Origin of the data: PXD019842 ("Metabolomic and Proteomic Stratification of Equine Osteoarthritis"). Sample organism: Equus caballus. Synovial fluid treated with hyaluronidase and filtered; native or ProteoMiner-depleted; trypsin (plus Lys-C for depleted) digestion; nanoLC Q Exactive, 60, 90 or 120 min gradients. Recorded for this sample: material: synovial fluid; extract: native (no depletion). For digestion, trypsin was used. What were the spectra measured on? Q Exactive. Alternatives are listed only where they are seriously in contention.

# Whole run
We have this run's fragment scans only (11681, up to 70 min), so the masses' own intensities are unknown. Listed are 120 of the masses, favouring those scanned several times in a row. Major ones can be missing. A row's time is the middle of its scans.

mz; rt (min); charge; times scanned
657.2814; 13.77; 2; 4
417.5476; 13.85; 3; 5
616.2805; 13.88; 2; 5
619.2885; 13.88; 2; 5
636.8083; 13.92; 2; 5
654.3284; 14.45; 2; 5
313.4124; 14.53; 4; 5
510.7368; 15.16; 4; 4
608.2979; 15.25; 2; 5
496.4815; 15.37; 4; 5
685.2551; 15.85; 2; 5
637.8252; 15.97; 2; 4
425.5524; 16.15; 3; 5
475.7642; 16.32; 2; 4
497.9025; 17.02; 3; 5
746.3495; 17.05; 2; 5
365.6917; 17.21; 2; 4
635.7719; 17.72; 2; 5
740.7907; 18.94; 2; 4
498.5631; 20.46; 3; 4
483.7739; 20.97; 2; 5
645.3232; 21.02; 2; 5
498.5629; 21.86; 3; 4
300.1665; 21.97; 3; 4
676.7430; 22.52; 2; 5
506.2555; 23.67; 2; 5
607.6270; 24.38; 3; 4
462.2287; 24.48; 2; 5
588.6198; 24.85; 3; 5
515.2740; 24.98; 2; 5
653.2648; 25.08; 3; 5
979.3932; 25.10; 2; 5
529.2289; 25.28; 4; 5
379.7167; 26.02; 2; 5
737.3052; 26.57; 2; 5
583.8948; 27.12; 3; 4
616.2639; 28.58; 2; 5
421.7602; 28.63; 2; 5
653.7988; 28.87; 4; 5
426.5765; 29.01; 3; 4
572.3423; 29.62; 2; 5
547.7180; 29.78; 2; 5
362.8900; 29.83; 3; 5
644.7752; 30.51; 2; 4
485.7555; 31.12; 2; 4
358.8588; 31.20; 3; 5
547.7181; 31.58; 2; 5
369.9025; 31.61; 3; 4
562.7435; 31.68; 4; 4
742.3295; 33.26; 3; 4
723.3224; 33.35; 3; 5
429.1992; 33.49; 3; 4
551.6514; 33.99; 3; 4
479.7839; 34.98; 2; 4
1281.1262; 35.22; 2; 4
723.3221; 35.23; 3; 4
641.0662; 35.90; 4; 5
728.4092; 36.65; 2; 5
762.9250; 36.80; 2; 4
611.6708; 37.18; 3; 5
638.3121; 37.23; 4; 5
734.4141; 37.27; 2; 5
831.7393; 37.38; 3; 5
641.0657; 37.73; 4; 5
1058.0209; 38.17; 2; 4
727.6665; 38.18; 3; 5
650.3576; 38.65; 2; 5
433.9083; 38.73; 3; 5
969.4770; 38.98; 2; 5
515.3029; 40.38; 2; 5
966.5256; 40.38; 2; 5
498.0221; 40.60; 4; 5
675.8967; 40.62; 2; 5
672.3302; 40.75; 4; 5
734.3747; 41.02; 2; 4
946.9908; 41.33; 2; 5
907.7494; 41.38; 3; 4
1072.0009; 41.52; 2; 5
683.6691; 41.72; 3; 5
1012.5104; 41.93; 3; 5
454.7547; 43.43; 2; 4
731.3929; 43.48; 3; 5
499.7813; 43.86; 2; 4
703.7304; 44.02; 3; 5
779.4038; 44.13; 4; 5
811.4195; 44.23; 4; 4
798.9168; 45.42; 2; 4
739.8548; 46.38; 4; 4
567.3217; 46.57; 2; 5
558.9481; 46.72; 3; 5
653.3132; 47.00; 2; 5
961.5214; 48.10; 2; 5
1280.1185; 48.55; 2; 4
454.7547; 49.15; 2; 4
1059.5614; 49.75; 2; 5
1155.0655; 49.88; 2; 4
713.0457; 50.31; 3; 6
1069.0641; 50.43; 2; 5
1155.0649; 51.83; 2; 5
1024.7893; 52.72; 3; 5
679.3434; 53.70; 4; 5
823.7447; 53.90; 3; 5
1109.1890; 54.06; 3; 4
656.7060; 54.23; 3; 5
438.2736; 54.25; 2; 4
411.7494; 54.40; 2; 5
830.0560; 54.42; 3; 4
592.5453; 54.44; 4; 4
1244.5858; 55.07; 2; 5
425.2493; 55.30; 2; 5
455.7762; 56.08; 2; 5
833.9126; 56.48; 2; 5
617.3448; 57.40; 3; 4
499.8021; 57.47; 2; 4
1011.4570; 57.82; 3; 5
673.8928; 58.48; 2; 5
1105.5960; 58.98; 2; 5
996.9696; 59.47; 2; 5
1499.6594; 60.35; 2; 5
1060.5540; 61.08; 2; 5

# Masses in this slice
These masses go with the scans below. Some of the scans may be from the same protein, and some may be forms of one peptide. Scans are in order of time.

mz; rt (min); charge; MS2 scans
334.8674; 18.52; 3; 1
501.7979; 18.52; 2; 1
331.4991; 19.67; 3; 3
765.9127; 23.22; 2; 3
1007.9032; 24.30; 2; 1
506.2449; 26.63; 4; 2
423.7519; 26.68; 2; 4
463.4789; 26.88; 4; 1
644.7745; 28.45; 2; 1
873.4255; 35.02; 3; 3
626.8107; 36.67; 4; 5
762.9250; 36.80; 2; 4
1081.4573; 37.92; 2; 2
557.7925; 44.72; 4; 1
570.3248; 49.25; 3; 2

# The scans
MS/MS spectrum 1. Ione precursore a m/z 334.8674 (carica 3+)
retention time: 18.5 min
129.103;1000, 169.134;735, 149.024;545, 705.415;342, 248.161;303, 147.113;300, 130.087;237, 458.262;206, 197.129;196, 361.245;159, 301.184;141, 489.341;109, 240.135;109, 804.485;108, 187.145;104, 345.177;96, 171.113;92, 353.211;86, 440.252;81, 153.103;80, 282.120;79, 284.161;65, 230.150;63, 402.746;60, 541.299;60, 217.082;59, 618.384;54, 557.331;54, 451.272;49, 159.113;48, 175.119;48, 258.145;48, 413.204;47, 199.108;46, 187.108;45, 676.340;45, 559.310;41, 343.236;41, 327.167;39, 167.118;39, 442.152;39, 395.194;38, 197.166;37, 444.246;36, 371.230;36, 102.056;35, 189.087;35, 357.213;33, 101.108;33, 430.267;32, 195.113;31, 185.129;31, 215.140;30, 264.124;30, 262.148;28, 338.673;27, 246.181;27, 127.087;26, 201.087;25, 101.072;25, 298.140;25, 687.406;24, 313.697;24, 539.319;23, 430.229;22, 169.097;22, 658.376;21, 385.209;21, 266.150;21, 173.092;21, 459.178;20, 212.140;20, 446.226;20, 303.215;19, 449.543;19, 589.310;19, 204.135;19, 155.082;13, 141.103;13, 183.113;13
Interpreted peaks: y1 = 147.113; y2 = 248.161; y3 = 361.245; y4 = 489.341; y5 = 618.384; y6 = 705.415; y6++ = 353.211; y7 = 804.485; y7++ = 402.746; y8++ = 451.272; b2 = 199.108; b4 = 385.209; y1-H2O = 129.103; y1-NH3 = 130.087; y2-H2O = 230.150; y3-H2O = 343.236; y5-NH3++ = 301.184; y6-H2O = 687.406; a2 = 171.113; a4 = 357.213; PVS-H2O internal = 266.150; PVS internal = 284.161; SEK-H2O internal = 327.167; SEK internal = 345.177; EKI internal = 371.230; PVSE internal = 413.204; VSEK internal = 444.246; SEKI internal = 458.262; PVSEK internal = 541.299; imm(K) = 101.108; imm(E) = 102.056
Best hit: TPVSEKITK
P(correct): 99%

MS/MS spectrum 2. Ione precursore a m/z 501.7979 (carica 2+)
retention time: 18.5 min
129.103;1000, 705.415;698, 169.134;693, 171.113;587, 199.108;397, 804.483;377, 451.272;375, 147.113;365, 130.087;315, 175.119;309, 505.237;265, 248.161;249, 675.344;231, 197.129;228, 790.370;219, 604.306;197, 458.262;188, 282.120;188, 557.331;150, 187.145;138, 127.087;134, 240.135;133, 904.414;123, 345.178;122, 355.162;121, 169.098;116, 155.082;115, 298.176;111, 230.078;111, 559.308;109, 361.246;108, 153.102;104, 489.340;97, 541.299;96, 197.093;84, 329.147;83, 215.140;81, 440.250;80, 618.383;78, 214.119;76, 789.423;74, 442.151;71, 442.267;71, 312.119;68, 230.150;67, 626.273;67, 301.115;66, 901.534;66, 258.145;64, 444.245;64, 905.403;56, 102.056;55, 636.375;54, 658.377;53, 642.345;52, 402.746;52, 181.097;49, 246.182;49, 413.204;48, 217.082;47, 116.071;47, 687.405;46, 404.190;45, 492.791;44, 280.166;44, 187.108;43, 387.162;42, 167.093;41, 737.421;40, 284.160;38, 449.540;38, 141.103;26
The same neutral mass as scan 1, in a different charge state and at about the same time. The peaks in common include that scan's y2, y3, y4, y5, y6, y7, y7++ and y8++.
Interpreted peaks: y1 = 147.113; y2 = 248.161; y3 = 361.246; y4 = 489.340; y5 = 618.383; y6 = 705.415; y7 = 804.483; y7++ = 402.746; y8 = 901.534; y8++ = 451.272; b2 = 199.108; b3 = 298.176; b6 = 642.345; y1-H2O = 129.103; y1-NH3 = 130.087; y2-H2O = 230.150; y6-H2O = 687.405; y8-H2O++ = 442.267; b2-H2O = 181.097; b3-H2O = 280.166; b7-H2O = 737.421; a2 = 171.113; parent-H2O++ = 492.791; PVS internal = 284.160; SEK internal = 345.178; PVSE internal = 413.204; VSEK internal = 444.245; SEKI internal = 458.262; PVSEK internal = 541.299; imm(E) = 102.056
Best hit: TPVSEKITK
P(correct): 99%
Probably mixed in: VNDAVTNDR, 2+, precursor 502.25. Ions: y1 = 175.119; b2 = 214.119; b3 = 329.147; y3 = 404.190; y4 = 505.237; y5 = 604.306; y6 = 675.344; y7 = 790.370; y8 = 904.414

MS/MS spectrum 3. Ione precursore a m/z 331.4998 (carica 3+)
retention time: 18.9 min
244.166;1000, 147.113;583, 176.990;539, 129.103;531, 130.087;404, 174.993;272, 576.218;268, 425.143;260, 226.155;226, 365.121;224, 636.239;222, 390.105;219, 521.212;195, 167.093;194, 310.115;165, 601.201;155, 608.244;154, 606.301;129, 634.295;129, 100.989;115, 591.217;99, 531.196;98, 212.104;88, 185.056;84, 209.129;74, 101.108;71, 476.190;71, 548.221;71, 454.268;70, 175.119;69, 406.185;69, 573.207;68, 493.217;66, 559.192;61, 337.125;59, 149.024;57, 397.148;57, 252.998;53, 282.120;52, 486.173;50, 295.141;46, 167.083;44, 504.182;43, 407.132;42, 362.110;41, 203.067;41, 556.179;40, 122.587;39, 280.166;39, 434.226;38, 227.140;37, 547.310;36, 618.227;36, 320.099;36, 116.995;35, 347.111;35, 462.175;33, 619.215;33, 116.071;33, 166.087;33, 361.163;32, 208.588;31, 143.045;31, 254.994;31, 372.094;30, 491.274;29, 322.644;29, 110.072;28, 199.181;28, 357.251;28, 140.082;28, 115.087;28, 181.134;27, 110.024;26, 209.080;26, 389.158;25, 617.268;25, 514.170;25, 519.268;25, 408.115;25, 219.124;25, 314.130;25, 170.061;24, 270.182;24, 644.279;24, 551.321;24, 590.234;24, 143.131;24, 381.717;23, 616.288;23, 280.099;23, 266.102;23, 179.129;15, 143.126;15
Interpreted peaks: y1 = 147.113; y2 = 244.166; y2++ = 122.587; y3 = 357.251; y3++ = 179.129; y6++ = 381.717; b3 = 425.143; b5 = 636.239; y1-H2O = 129.103; y1-NH3 = 130.087; y2-H2O = 226.155; y2-NH3 = 227.140; y4-NH3 = 454.268; y5-NH3 = 551.321; b3-H2O = 407.132; b4-H2O = 504.182; b5-H2O = 618.227; b5-NH3 = 619.215; a2 = 203.067; a3 = 397.148; a5 = 608.244; H(+57.02)PN internal = 406.185; H(+57.02)PNL internal = 519.268; DH(+57.02)PN internal = 521.212; imm(K) = 101.108; imm(H) = 110.072
Best hit: DDH(+57.02)PNLPK
P(correct): 60%
Runners-up: (+57.02)-DDHPNLPK (10%)
The fragments leave the site open.

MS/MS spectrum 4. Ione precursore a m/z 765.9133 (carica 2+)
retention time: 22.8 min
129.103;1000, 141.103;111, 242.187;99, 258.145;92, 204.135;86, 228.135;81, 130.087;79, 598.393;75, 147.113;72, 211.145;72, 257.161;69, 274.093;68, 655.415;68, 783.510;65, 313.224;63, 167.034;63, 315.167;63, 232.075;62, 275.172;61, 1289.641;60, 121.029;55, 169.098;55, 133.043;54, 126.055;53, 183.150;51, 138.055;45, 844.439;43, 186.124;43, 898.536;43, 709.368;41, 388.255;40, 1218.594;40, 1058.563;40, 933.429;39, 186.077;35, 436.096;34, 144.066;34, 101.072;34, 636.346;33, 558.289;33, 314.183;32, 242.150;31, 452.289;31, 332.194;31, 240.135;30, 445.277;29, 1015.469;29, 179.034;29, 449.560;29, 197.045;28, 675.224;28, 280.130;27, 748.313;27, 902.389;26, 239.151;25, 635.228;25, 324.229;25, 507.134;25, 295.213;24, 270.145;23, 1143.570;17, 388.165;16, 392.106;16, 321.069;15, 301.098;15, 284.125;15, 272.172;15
Interpreted peaks: y1 = 147.113; y2 = 275.172; y3 = 388.255; y5 = 598.393; y6 = 783.510; y7 = 898.536; y8 = 1058.563; y9 = 1218.594; y10 = 1289.641; y11++ = 709.368; b2 = 242.187; b3 = 313.224; b6 = 748.313; b7 = 933.429; b9 = 1143.570; y1-H2O = 129.103; y1-NH3 = 130.087; y2-H2O = 257.161; y2-NH3 = 258.145; b3-H2O = 295.213; PLL internal = 324.229; AC(+57.02)C(+57.02) internal = 392.106; C(+57.02)C(+57.02)D internal = 436.096; PLLQ internal = 452.289; AC(+57.02)C(+57.02)D internal = 507.134; imm(Q) = 101.072; imm(C(cam)) = 133.043
Best hit: LKAC(+57.02)C(+57.02)DK(+57.02)PLLQK
P(correct): 90%

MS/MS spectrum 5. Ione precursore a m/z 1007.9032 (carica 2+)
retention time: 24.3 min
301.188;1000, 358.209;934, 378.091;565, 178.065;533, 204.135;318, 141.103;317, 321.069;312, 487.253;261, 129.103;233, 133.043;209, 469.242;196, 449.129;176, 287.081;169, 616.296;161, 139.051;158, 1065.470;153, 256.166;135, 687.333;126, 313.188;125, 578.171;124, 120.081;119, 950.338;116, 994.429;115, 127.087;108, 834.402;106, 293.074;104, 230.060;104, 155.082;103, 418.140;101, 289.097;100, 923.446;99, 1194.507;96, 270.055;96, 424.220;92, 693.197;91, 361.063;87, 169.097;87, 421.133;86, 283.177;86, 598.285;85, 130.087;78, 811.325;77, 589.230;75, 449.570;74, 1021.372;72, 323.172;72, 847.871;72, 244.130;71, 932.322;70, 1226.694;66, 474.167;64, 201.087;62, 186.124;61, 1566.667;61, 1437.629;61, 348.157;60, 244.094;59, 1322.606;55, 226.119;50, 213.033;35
Interpreted peaks: none made
Best hit: unassigned

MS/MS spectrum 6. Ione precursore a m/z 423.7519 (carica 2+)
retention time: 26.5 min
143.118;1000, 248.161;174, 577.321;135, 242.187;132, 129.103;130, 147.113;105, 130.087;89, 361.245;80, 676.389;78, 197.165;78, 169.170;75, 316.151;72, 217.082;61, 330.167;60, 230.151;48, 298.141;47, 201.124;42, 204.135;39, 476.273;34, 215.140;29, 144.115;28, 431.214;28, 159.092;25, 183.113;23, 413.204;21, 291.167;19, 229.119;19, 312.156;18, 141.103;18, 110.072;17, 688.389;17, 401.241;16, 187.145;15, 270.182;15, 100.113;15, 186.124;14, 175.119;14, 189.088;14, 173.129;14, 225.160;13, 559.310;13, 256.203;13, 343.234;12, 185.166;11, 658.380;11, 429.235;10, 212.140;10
Interpreted peaks: y1 = 147.113; y2 = 248.161; y3 = 361.245; y4 = 476.273; y5 = 577.321; y6 = 676.389; b2 = 270.182; y1-H2O = 129.103; y1-NH3 = 130.087; y2-H2O = 230.151; y5-H2O = 559.310; y6-H2O = 658.380; a1 = 143.118; a2 = 242.187; a3 = 343.234; VT-CO internal = 173.129; VT-H2O internal = 183.113; LT-CO internal = 187.145; TD-CO internal = 189.088; VT internal = 201.124; LT internal = 215.140; TD internal = 217.082; DL internal = 229.119; VTD-H2O internal = 298.141; TDL-H2O internal = 312.156; VTD internal = 316.151; TDL internal = 330.167; VTDL internal = 429.235; TDLT internal = 431.214
Best hit: (+57.02)-IVTDLTK
P(correct): 45%
Runners-up: (+57.02)-LVTDLTK (45%)
The I/L forms fit the peaks equally well.

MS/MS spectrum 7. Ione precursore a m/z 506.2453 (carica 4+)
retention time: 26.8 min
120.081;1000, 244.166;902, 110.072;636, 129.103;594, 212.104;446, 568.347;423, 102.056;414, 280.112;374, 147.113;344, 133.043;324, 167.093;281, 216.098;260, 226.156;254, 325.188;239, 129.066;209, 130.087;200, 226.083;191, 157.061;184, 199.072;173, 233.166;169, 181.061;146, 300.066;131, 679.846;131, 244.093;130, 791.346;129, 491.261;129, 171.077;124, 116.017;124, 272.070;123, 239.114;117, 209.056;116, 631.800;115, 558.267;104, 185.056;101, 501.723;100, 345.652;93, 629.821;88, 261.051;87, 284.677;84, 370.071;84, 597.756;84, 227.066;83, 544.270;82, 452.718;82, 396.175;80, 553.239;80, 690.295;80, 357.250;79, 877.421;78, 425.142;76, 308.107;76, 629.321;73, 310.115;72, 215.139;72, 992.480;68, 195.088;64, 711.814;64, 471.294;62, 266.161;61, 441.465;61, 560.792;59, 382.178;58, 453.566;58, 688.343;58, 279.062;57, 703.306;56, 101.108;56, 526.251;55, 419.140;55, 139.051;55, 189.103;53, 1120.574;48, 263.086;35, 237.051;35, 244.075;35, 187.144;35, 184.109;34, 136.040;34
Interpreted peaks: y1 = 147.113; y2 = 244.166; y3 = 357.250; y4 = 471.294; y5 = 568.347; y5++ = 284.677; y8 = 992.480; y9 = 1120.574; y9++ = 560.792; y10++ = 629.321; y11++ = 679.846; y11+++ = 453.566; y12+++ = 491.261; b2 = 244.093; y1-H2O = 129.103; y1-NH3 = 130.087; y2-H2O = 226.156; b2-H2O = 226.083; b2-NH3 = 227.066; a2 = 216.098; PN-CO internal = 184.109; LT-CO internal = 187.144; PN internal = 212.104; LT internal = 215.139; TH internal = 239.114; HK internal = 266.161; C(+57.02)F-CO internal = 280.112; C(+57.02)F internal = 308.107; DH(+57.02) internal = 310.115; PNL internal = 325.188; DDH(+57.02) internal = 425.142; KDDH(+57.02) internal = 553.239; imm(K) = 101.108; imm(E) = 102.056; imm(H) = 110.072; imm(F) = 120.081; imm(C(cam)) = 133.043; y10++ iso1 = 629.821
Best hit: NEC(+57.02)FLTHKDDH(+57.02)PNLPK
P(correct): 55%
Runners-up: NEC(+57.02)FLTHKDD(+57.02)HPNLPK (10%); NEC(+57.02)FLTHKD(+57.02)DHPNLPK (10%)
The fragments leave the site open.

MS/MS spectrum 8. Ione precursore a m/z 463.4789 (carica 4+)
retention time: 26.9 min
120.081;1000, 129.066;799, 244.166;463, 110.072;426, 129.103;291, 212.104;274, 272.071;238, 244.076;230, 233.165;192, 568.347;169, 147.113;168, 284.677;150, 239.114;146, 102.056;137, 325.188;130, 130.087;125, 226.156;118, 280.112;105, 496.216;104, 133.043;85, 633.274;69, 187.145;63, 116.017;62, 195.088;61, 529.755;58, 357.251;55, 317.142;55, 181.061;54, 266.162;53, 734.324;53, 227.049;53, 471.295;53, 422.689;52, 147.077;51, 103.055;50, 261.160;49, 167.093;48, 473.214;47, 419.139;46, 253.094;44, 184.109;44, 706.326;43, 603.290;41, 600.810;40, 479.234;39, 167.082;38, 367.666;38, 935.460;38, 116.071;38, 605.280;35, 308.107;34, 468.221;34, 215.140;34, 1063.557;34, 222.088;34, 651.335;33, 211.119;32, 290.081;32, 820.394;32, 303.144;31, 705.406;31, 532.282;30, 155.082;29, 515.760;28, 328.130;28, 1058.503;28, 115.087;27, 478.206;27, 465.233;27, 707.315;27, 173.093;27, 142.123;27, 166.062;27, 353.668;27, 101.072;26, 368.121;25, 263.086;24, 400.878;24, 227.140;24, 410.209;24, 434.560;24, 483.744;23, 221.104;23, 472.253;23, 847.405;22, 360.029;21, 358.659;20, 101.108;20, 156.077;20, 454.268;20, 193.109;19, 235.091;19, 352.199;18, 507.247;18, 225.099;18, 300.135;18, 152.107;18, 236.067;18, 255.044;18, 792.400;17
Interpreted peaks: y1 = 147.113; y2 = 244.166; y3 = 357.251; y4 = 471.295; y5 = 568.347; y5++ = 284.677; y6 = 705.406; y8 = 935.460; y9 = 1063.557; y9++ = 532.282; y10++ = 600.810; y10+++ = 400.878; y11++ = 651.335; y11+++ = 434.560; y12+++ = 472.253; b2 = 290.081; y1-H2O = 129.103; y1-NH3 = 130.087; y2-H2O = 226.156; y2-NH3 = 227.140; y4-NH3 = 454.268; b2-H2O = 272.071; b3-H2O = 419.139; b5-H2O = 633.274; a1 = 102.056; PN-CO internal = 184.109; LT-CO internal = 187.145; TH-CO internal = 211.119; PN internal = 212.104; LT internal = 215.140; TH-H2O internal = 221.104; DH-CO internal = 225.099; FL-CO internal = 233.165; TH internal = 239.114; DH internal = 253.094; FL internal = 261.160; HK internal = 266.162; C(+57.02)F-CO internal = 280.112; C(+57.02)F internal = 308.107; PNL internal = 325.188; LTH internal = 352.199; DDH internal = 368.121; HKDD internal = 496.216; imm(K) = 101.108; imm(H) = 110.072; imm(F) = 120.081; imm(C(cam)) = 133.043
Best hit: EC(+57.02)FLTHKDDHPNLPK
P(correct): 99%

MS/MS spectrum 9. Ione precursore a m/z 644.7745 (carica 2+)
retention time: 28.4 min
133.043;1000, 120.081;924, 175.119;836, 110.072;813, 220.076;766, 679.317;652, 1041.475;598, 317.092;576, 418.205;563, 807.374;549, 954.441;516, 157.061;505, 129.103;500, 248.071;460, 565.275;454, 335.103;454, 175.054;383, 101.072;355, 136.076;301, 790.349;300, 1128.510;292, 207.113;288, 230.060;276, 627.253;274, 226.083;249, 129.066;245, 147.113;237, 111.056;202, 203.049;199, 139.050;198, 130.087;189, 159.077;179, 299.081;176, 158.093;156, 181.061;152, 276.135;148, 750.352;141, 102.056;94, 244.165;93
Interpreted peaks: y1 = 175.119; y3 = 418.205; y4 = 565.275; y5 = 679.317; y6 = 807.374; y7 = 954.441; y8 = 1041.475; y9 = 1128.510; b2 = 248.071; b3 = 335.103; y1-NH3 = 158.093; y6-NH3 = 790.349; b2-H2O = 230.060; b3-H2O = 317.092; a1 = 133.043; a2 = 220.076; FQ internal = 276.135; imm(Q) = 101.072; imm(F) = 120.081
Best hit: C(+57.02)SSFQNFGE(+57.02)R
P(correct): 75%

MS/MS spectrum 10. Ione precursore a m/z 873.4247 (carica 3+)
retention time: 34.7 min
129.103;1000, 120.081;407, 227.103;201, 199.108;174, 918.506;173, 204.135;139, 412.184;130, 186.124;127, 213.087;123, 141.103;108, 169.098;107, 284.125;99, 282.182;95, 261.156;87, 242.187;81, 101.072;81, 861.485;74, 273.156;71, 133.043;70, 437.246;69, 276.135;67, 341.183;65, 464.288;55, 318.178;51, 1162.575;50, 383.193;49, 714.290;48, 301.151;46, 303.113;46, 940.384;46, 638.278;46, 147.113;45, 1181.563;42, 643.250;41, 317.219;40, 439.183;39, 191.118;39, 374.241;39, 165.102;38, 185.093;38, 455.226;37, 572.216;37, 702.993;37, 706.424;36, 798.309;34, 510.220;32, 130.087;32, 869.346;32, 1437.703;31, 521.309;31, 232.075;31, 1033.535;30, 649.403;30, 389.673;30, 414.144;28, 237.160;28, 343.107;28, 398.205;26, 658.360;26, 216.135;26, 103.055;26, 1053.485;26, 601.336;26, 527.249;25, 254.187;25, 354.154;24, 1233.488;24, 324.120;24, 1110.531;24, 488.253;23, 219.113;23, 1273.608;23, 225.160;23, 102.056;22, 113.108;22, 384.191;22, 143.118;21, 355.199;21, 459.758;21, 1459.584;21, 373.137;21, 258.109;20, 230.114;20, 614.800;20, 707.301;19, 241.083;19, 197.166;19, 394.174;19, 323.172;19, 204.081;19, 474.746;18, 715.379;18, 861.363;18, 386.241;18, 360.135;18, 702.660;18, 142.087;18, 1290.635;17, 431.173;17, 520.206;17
Interpreted peaks: y1 = 147.113; y2 = 204.135; y3 = 317.219; y4 = 464.288; y5 = 706.424; y7 = 918.506; y7++ = 459.758; y8 = 1033.535; y9 = 1162.575; y10 = 1290.635; y11 = 1437.703; b2 = 242.187; b10 = 1110.531; b11 = 1181.563; y1-H2O = 129.103; y1-NH3 = 130.087; y2-H2O = 186.124; y10-NH3 = 1273.608; b2-NH3 = 225.160; PDA internal = 284.125; C(+57.02)AA internal = 303.113; KPE internal = 355.199; AQC(+57.02) internal = 360.135; QED internal = 373.137; PDAQ internal = 412.184; AQC(+57.02)A internal = 431.173; PEPD internal = 439.183; PEPDA internal = 510.220; FQED internal = 520.206; PDAQC(+57.02) internal = 572.216; PDAQC(+57.02)A internal = 643.250; imm(Q) = 101.072; imm(E) = 102.056; imm(F) = 120.081; imm(C(cam)) = 133.043
Best hit: LKPEPDAQC(+57.02)AAFQEDPDK(+114.03)FLGK
P(correct): 90%

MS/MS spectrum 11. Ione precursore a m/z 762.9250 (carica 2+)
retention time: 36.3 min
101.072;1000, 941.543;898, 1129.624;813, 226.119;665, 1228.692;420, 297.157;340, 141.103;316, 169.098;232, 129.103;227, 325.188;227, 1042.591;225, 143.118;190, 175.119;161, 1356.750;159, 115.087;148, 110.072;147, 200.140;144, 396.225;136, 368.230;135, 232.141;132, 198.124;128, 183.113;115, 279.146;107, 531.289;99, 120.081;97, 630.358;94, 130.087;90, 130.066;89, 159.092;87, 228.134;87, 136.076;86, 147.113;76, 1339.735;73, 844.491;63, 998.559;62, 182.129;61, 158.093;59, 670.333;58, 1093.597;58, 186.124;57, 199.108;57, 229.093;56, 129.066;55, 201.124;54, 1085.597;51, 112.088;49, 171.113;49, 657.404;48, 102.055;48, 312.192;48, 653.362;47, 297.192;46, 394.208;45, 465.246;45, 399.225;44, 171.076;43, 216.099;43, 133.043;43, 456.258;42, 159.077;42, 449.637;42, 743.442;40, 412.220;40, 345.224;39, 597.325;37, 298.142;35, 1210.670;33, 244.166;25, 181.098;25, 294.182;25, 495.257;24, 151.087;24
Interpreted peaks: y1 = 175.119; y2 = 232.141; y3 = 345.224; y4 = 531.289; y5 = 630.358; y6 = 743.442; y7 = 844.491; y8 = 941.543; y9 = 1042.591; y10 = 1129.624; y11 = 1228.692; y12 = 1356.750; b2 = 169.098; b3 = 297.157; b4 = 396.225; y1-NH3 = 158.093; y12-NH3 = 1339.735; b2-H2O = 151.087; b3-H2O = 279.146; b5-H2O = 465.246; a2 = 141.103; a4 = 368.230; IG-CO internal = 143.118; IG internal = 171.113; TP-H2O internal = 181.098; PQ-CO internal = 198.124; TP internal = 199.108; QV-CO internal = 200.140; PQ internal = 226.119; QV internal = 228.134; PTL-H2O internal = 294.182; PTL internal = 312.192; PQV internal = 325.188; LVE(+57.02) internal = 399.225; PQVS internal = 412.220; PTLVE(+57.02) internal = 597.325; imm(Q) = 101.072; imm(R-NH3) = 112.088
Best hit: APQVSTPTLVE(+57.02)IGR
P(correct): 90%

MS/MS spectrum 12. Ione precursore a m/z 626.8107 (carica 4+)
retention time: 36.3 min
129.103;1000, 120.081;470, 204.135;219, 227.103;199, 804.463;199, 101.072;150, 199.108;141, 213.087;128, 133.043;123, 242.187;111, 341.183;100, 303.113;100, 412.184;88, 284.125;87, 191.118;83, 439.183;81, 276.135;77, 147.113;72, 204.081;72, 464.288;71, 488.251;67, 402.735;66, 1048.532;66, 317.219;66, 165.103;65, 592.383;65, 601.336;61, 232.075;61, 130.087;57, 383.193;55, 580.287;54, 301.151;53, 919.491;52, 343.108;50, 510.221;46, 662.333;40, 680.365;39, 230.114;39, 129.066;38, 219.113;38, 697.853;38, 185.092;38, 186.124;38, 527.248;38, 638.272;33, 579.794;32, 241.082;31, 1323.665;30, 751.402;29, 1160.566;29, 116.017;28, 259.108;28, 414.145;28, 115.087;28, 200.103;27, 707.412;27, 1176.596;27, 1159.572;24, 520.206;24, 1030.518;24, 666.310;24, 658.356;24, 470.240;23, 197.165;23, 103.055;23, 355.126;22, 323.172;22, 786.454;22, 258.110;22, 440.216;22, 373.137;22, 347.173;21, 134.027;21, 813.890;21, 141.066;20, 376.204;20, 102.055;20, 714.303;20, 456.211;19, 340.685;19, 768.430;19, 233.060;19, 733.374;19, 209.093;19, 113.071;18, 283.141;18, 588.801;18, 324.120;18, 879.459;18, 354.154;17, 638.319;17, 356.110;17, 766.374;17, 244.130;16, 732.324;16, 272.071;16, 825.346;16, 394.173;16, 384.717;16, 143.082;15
Against scan 10, the neutral mass is about 114.04 Da lighter. The peaks in common include that scan's b2, y1, y2, y3 and y4. Moved by the same mass, divided by the ion's charge: that scan's y5 to 592.383, y7 to 804.463, y7++ to 402.735, y8 to 919.491, y9 to 1048.532.
Interpreted peaks: y1 = 147.113; y2 = 204.135; y3 = 317.219; y4 = 464.288; y5 = 592.383; y6 = 707.412; y7 = 804.463; y7++ = 402.735; y8 = 919.491; y9 = 1048.532; y10 = 1176.596; y10++ = 588.801; y11 = 1323.665; y11++ = 662.333; y12++ = 697.853; y13++ = 733.374; b2 = 242.187; b6 = 680.365; b6++ = 340.685; b7 = 751.402; b7++ = 376.204; b8 = 879.459; y1-H2O = 129.103; y1-NH3 = 130.087; y2-H2O = 186.124; y7-H2O = 786.454; y9-H2O = 1030.518; y10-NH3 = 1159.572; y10-H2O++ = 579.794; y10-NH3++ = 580.287; PDA internal = 284.125; C(+57.02)AA internal = 303.113; PDK internal = 341.183; AFQ internal = 347.173; QED-H2O internal = 355.126; QED internal = 373.137; PDAQ internal = 412.184; PEPD internal = 439.183; DPDK internal = 456.211; PDKF internal = 488.251; PEPDA internal = 510.221; FQED internal = 520.206; PDKFL internal = 601.336; PDKFLG internal = 658.356; imm(Q) = 101.072; imm(E) = 102.055; imm(F) = 120.081; imm(C(cam)) = 133.043; y10-NH3 iso1 = 1160.566
Best hit: LKPEPDAQC(+57.02)AAFQEDPDKFLGK
P(correct): 99%

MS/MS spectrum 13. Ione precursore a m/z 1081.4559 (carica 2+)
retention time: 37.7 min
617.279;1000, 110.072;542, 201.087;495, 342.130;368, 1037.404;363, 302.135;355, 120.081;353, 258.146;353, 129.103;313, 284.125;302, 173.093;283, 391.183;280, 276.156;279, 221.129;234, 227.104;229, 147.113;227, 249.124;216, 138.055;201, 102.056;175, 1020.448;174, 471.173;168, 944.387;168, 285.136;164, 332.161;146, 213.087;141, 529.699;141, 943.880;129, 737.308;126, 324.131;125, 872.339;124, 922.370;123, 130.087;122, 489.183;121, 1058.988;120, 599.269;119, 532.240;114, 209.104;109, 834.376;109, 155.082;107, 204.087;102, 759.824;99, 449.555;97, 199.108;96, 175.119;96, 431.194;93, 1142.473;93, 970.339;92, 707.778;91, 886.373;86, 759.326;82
Interpreted peaks: y1 = 147.113; y2 = 276.156; y3 = 391.183; y9 = 1142.473; b2 = 201.087; b3 = 302.135; b7 = 834.376; b9 = 1020.448; b15++ = 886.373; b16++ = 943.880; y1-H2O = 129.103; y1-NH3 = 130.087; y2-H2O = 258.146; b3-H2O = 284.125; b4-H2O = 431.194; b5-H2O = 532.240; a2 = 173.093; HA internal = 209.104; TF-CO internal = 221.129; TF internal = 249.124; FH internal = 285.136; HAD internal = 324.131; imm(E) = 102.056; imm(H) = 110.072; imm(F) = 120.081; b16++ iso1 = 944.387
Best hit: AETFTFHADIC(+57.02)TLPEDEK plus a calcium ion in place of two protons (+37.947 Da), site not determined
P(correct): 40%

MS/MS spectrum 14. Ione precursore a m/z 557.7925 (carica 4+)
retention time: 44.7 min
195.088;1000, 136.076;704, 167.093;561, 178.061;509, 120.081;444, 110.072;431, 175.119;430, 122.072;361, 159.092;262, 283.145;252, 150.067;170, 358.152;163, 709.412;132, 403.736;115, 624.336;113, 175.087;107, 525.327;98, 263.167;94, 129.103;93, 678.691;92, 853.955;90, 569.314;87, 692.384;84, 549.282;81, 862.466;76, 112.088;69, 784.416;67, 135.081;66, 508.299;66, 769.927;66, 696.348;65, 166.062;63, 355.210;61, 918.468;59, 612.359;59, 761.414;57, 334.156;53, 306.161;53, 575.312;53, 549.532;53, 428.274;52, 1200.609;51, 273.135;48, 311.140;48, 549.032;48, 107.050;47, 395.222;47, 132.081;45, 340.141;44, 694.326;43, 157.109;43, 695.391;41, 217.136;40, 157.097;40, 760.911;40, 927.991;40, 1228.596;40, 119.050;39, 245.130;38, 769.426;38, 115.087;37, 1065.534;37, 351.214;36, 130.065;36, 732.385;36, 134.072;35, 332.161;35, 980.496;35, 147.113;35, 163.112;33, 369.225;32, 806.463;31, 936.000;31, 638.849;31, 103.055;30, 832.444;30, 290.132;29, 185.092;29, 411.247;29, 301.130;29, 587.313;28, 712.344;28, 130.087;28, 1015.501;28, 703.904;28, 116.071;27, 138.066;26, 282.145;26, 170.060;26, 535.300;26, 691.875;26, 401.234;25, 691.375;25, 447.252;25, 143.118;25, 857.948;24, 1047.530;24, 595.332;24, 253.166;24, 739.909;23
Interpreted peaks: y1 = 175.119; y3 = 428.274; y4 = 525.327; y4++ = 263.167; y5 = 612.359; y6 = 709.412; y6++ = 355.210; y7 = 806.463; y7++ = 403.736; y8++ = 447.252; y10++ = 569.314; y12++ = 703.904; y13++ = 769.426; y14++ = 862.466; y14+++ = 575.312; y15++ = 936.000; y15+++ = 624.336; y16+++ = 678.691; b2 = 195.088; b3 = 358.152; y1-H2O = 157.109; y3-NH3 = 411.247; y4-NH3 = 508.299; y5-NH3 = 595.332; y6-NH3 = 692.384; y7-NH3++ = 395.222; y11-NH3++ = 638.849; y12-NH3++ = 695.391; y13-NH3++ = 760.911; y14-NH3++ = 853.955; b3-H2O = 340.141; a2 = 167.093; SP-CO internal = 157.097; SP internal = 185.092; PF-CO internal = 217.136; PF internal = 245.130; HY-CO internal = 273.135; SPP internal = 282.145; YF-CO internal = 283.145; HY internal = 301.130; FW-CO internal = 306.161; YF internal = 311.140; PFS internal = 332.161; FW internal = 334.156; PPR internal = 351.214; MLR internal = 401.234; PSPPR internal = 535.300; WMLR internal = 587.313; imm(H) = 110.072; imm(R-NH3) = 112.088; imm(F) = 120.081; imm(Y) = 136.076; imm(W) = 159.092; y13-NH3++ iso1 = 761.414; y13++ iso1 = 769.927
Best hit: GHYFWMLRPFSPPSPPRR
P(correct): 99%

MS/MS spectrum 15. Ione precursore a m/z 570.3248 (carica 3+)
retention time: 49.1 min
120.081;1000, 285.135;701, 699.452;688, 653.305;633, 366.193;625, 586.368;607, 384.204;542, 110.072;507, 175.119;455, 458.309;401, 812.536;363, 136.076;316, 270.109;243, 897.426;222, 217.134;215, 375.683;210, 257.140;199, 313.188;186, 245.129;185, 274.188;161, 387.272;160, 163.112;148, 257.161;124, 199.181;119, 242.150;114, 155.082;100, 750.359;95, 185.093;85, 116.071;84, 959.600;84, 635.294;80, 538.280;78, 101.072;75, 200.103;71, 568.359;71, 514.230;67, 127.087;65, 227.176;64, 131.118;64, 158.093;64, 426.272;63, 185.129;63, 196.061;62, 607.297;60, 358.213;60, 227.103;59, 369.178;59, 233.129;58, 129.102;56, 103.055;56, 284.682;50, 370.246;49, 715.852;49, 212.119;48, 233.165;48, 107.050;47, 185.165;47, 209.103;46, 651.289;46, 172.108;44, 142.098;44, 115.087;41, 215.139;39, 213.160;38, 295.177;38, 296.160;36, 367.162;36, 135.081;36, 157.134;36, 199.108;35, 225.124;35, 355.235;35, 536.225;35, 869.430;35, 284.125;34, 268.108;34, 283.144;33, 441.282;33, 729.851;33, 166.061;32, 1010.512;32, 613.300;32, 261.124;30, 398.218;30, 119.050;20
Interpreted peaks: y1 = 175.119; y2 = 274.188; y3 = 387.272; y4 = 458.309; y5 = 586.368; y6 = 699.452; y7 = 812.536; y8 = 959.600; b2 = 285.135; b3 = 384.204; b5 = 538.280; b6 = 653.305; b7 = 750.359; b7++ = 375.683; b8 = 897.426; b9 = 1010.512; y1-NH3 = 158.093; y2-NH3 = 257.161; y3-NH3 = 370.246; y4-NH3 = 441.282; b3-H2O = 366.193; b6-H2O = 635.294; a2 = 257.140; a8 = 869.430; PG-CO internal = 127.087; PG internal = 155.082; AL-CO internal = 157.134; QA-CO internal = 172.108; AL internal = 185.129; LV-CO internal = 185.165; LL-CO internal = 199.181; QA internal = 200.103; LV internal = 213.160; PF-CO internal = 217.134; LL internal = 227.176; LQ internal = 242.150; PF internal = 245.129; PGD internal = 270.109; LQA internal = 313.188; LLQ internal = 355.235; PFL internal = 358.213; PGDP internal = 367.162; VPGD internal = 369.178; LLQA internal = 426.272; PGDPF internal = 514.230; imm(Q) = 101.072; imm(H) = 110.072; imm(F) = 120.081
Best hit: HFVPGDPFLLQALVR
P(correct): 99%

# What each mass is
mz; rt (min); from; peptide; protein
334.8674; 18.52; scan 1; TPVSEKITK; ALB
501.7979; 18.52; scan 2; TPVSEKITK; ALB
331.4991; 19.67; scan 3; DDH(+57.02)PNLPK (uncertain); ALB, if the peptide is right
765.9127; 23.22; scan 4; LKAC(+57.02)C(+57.02)DK(+57.02)PLLQK; ALB
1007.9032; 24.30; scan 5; unassigned; -
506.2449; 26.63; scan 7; NEC(+57.02)FLTHKDDH(+57.02)PNLPK (uncertain); ALB, if the peptide is right
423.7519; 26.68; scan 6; (+57.02)-IVTDLTK (I or L uncertain); ALB
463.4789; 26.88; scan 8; EC(+57.02)FLTHKDDHPNLPK; ALB
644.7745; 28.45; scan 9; C(+57.02)SSFQNFGE(+57.02)R (uncertain); ALB, if the peptide is right
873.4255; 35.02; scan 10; LKPEPDAQC(+57.02)AAFQEDPDK(+114.03)FLGK; ALB
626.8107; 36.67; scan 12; LKPEPDAQC(+57.02)AAFQEDPDKFLGK; ALB
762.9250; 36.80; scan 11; APQVSTPTLVE(+57.02)IGR; ALB
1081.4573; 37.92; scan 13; AETFTFHADIC(+57.02)TLPEDEK and a calcium ion in place of two protons (+37.947 Da), position not fixed by the fragments (only a guess); ALB, if the peptide is right
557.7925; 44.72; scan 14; GHYFWMLRPFSPPSPPRR; SMB domain-containing protein (F6VTD3)
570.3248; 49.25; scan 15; HFVPGDPFLLQALVR; C4a anaphylatoxin (A0A9L0R7H5)

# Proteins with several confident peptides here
- Scans 1, 2, 4, 6, 8, 10, 11 and 12: 6 peptides of Albumin (ALB, P35747). These scans cover residues 124-160, 257-263, 298-309, 438-451 and 490-498 of its 607 residues. Scans 3, 7, 9 and 13 may belong here too.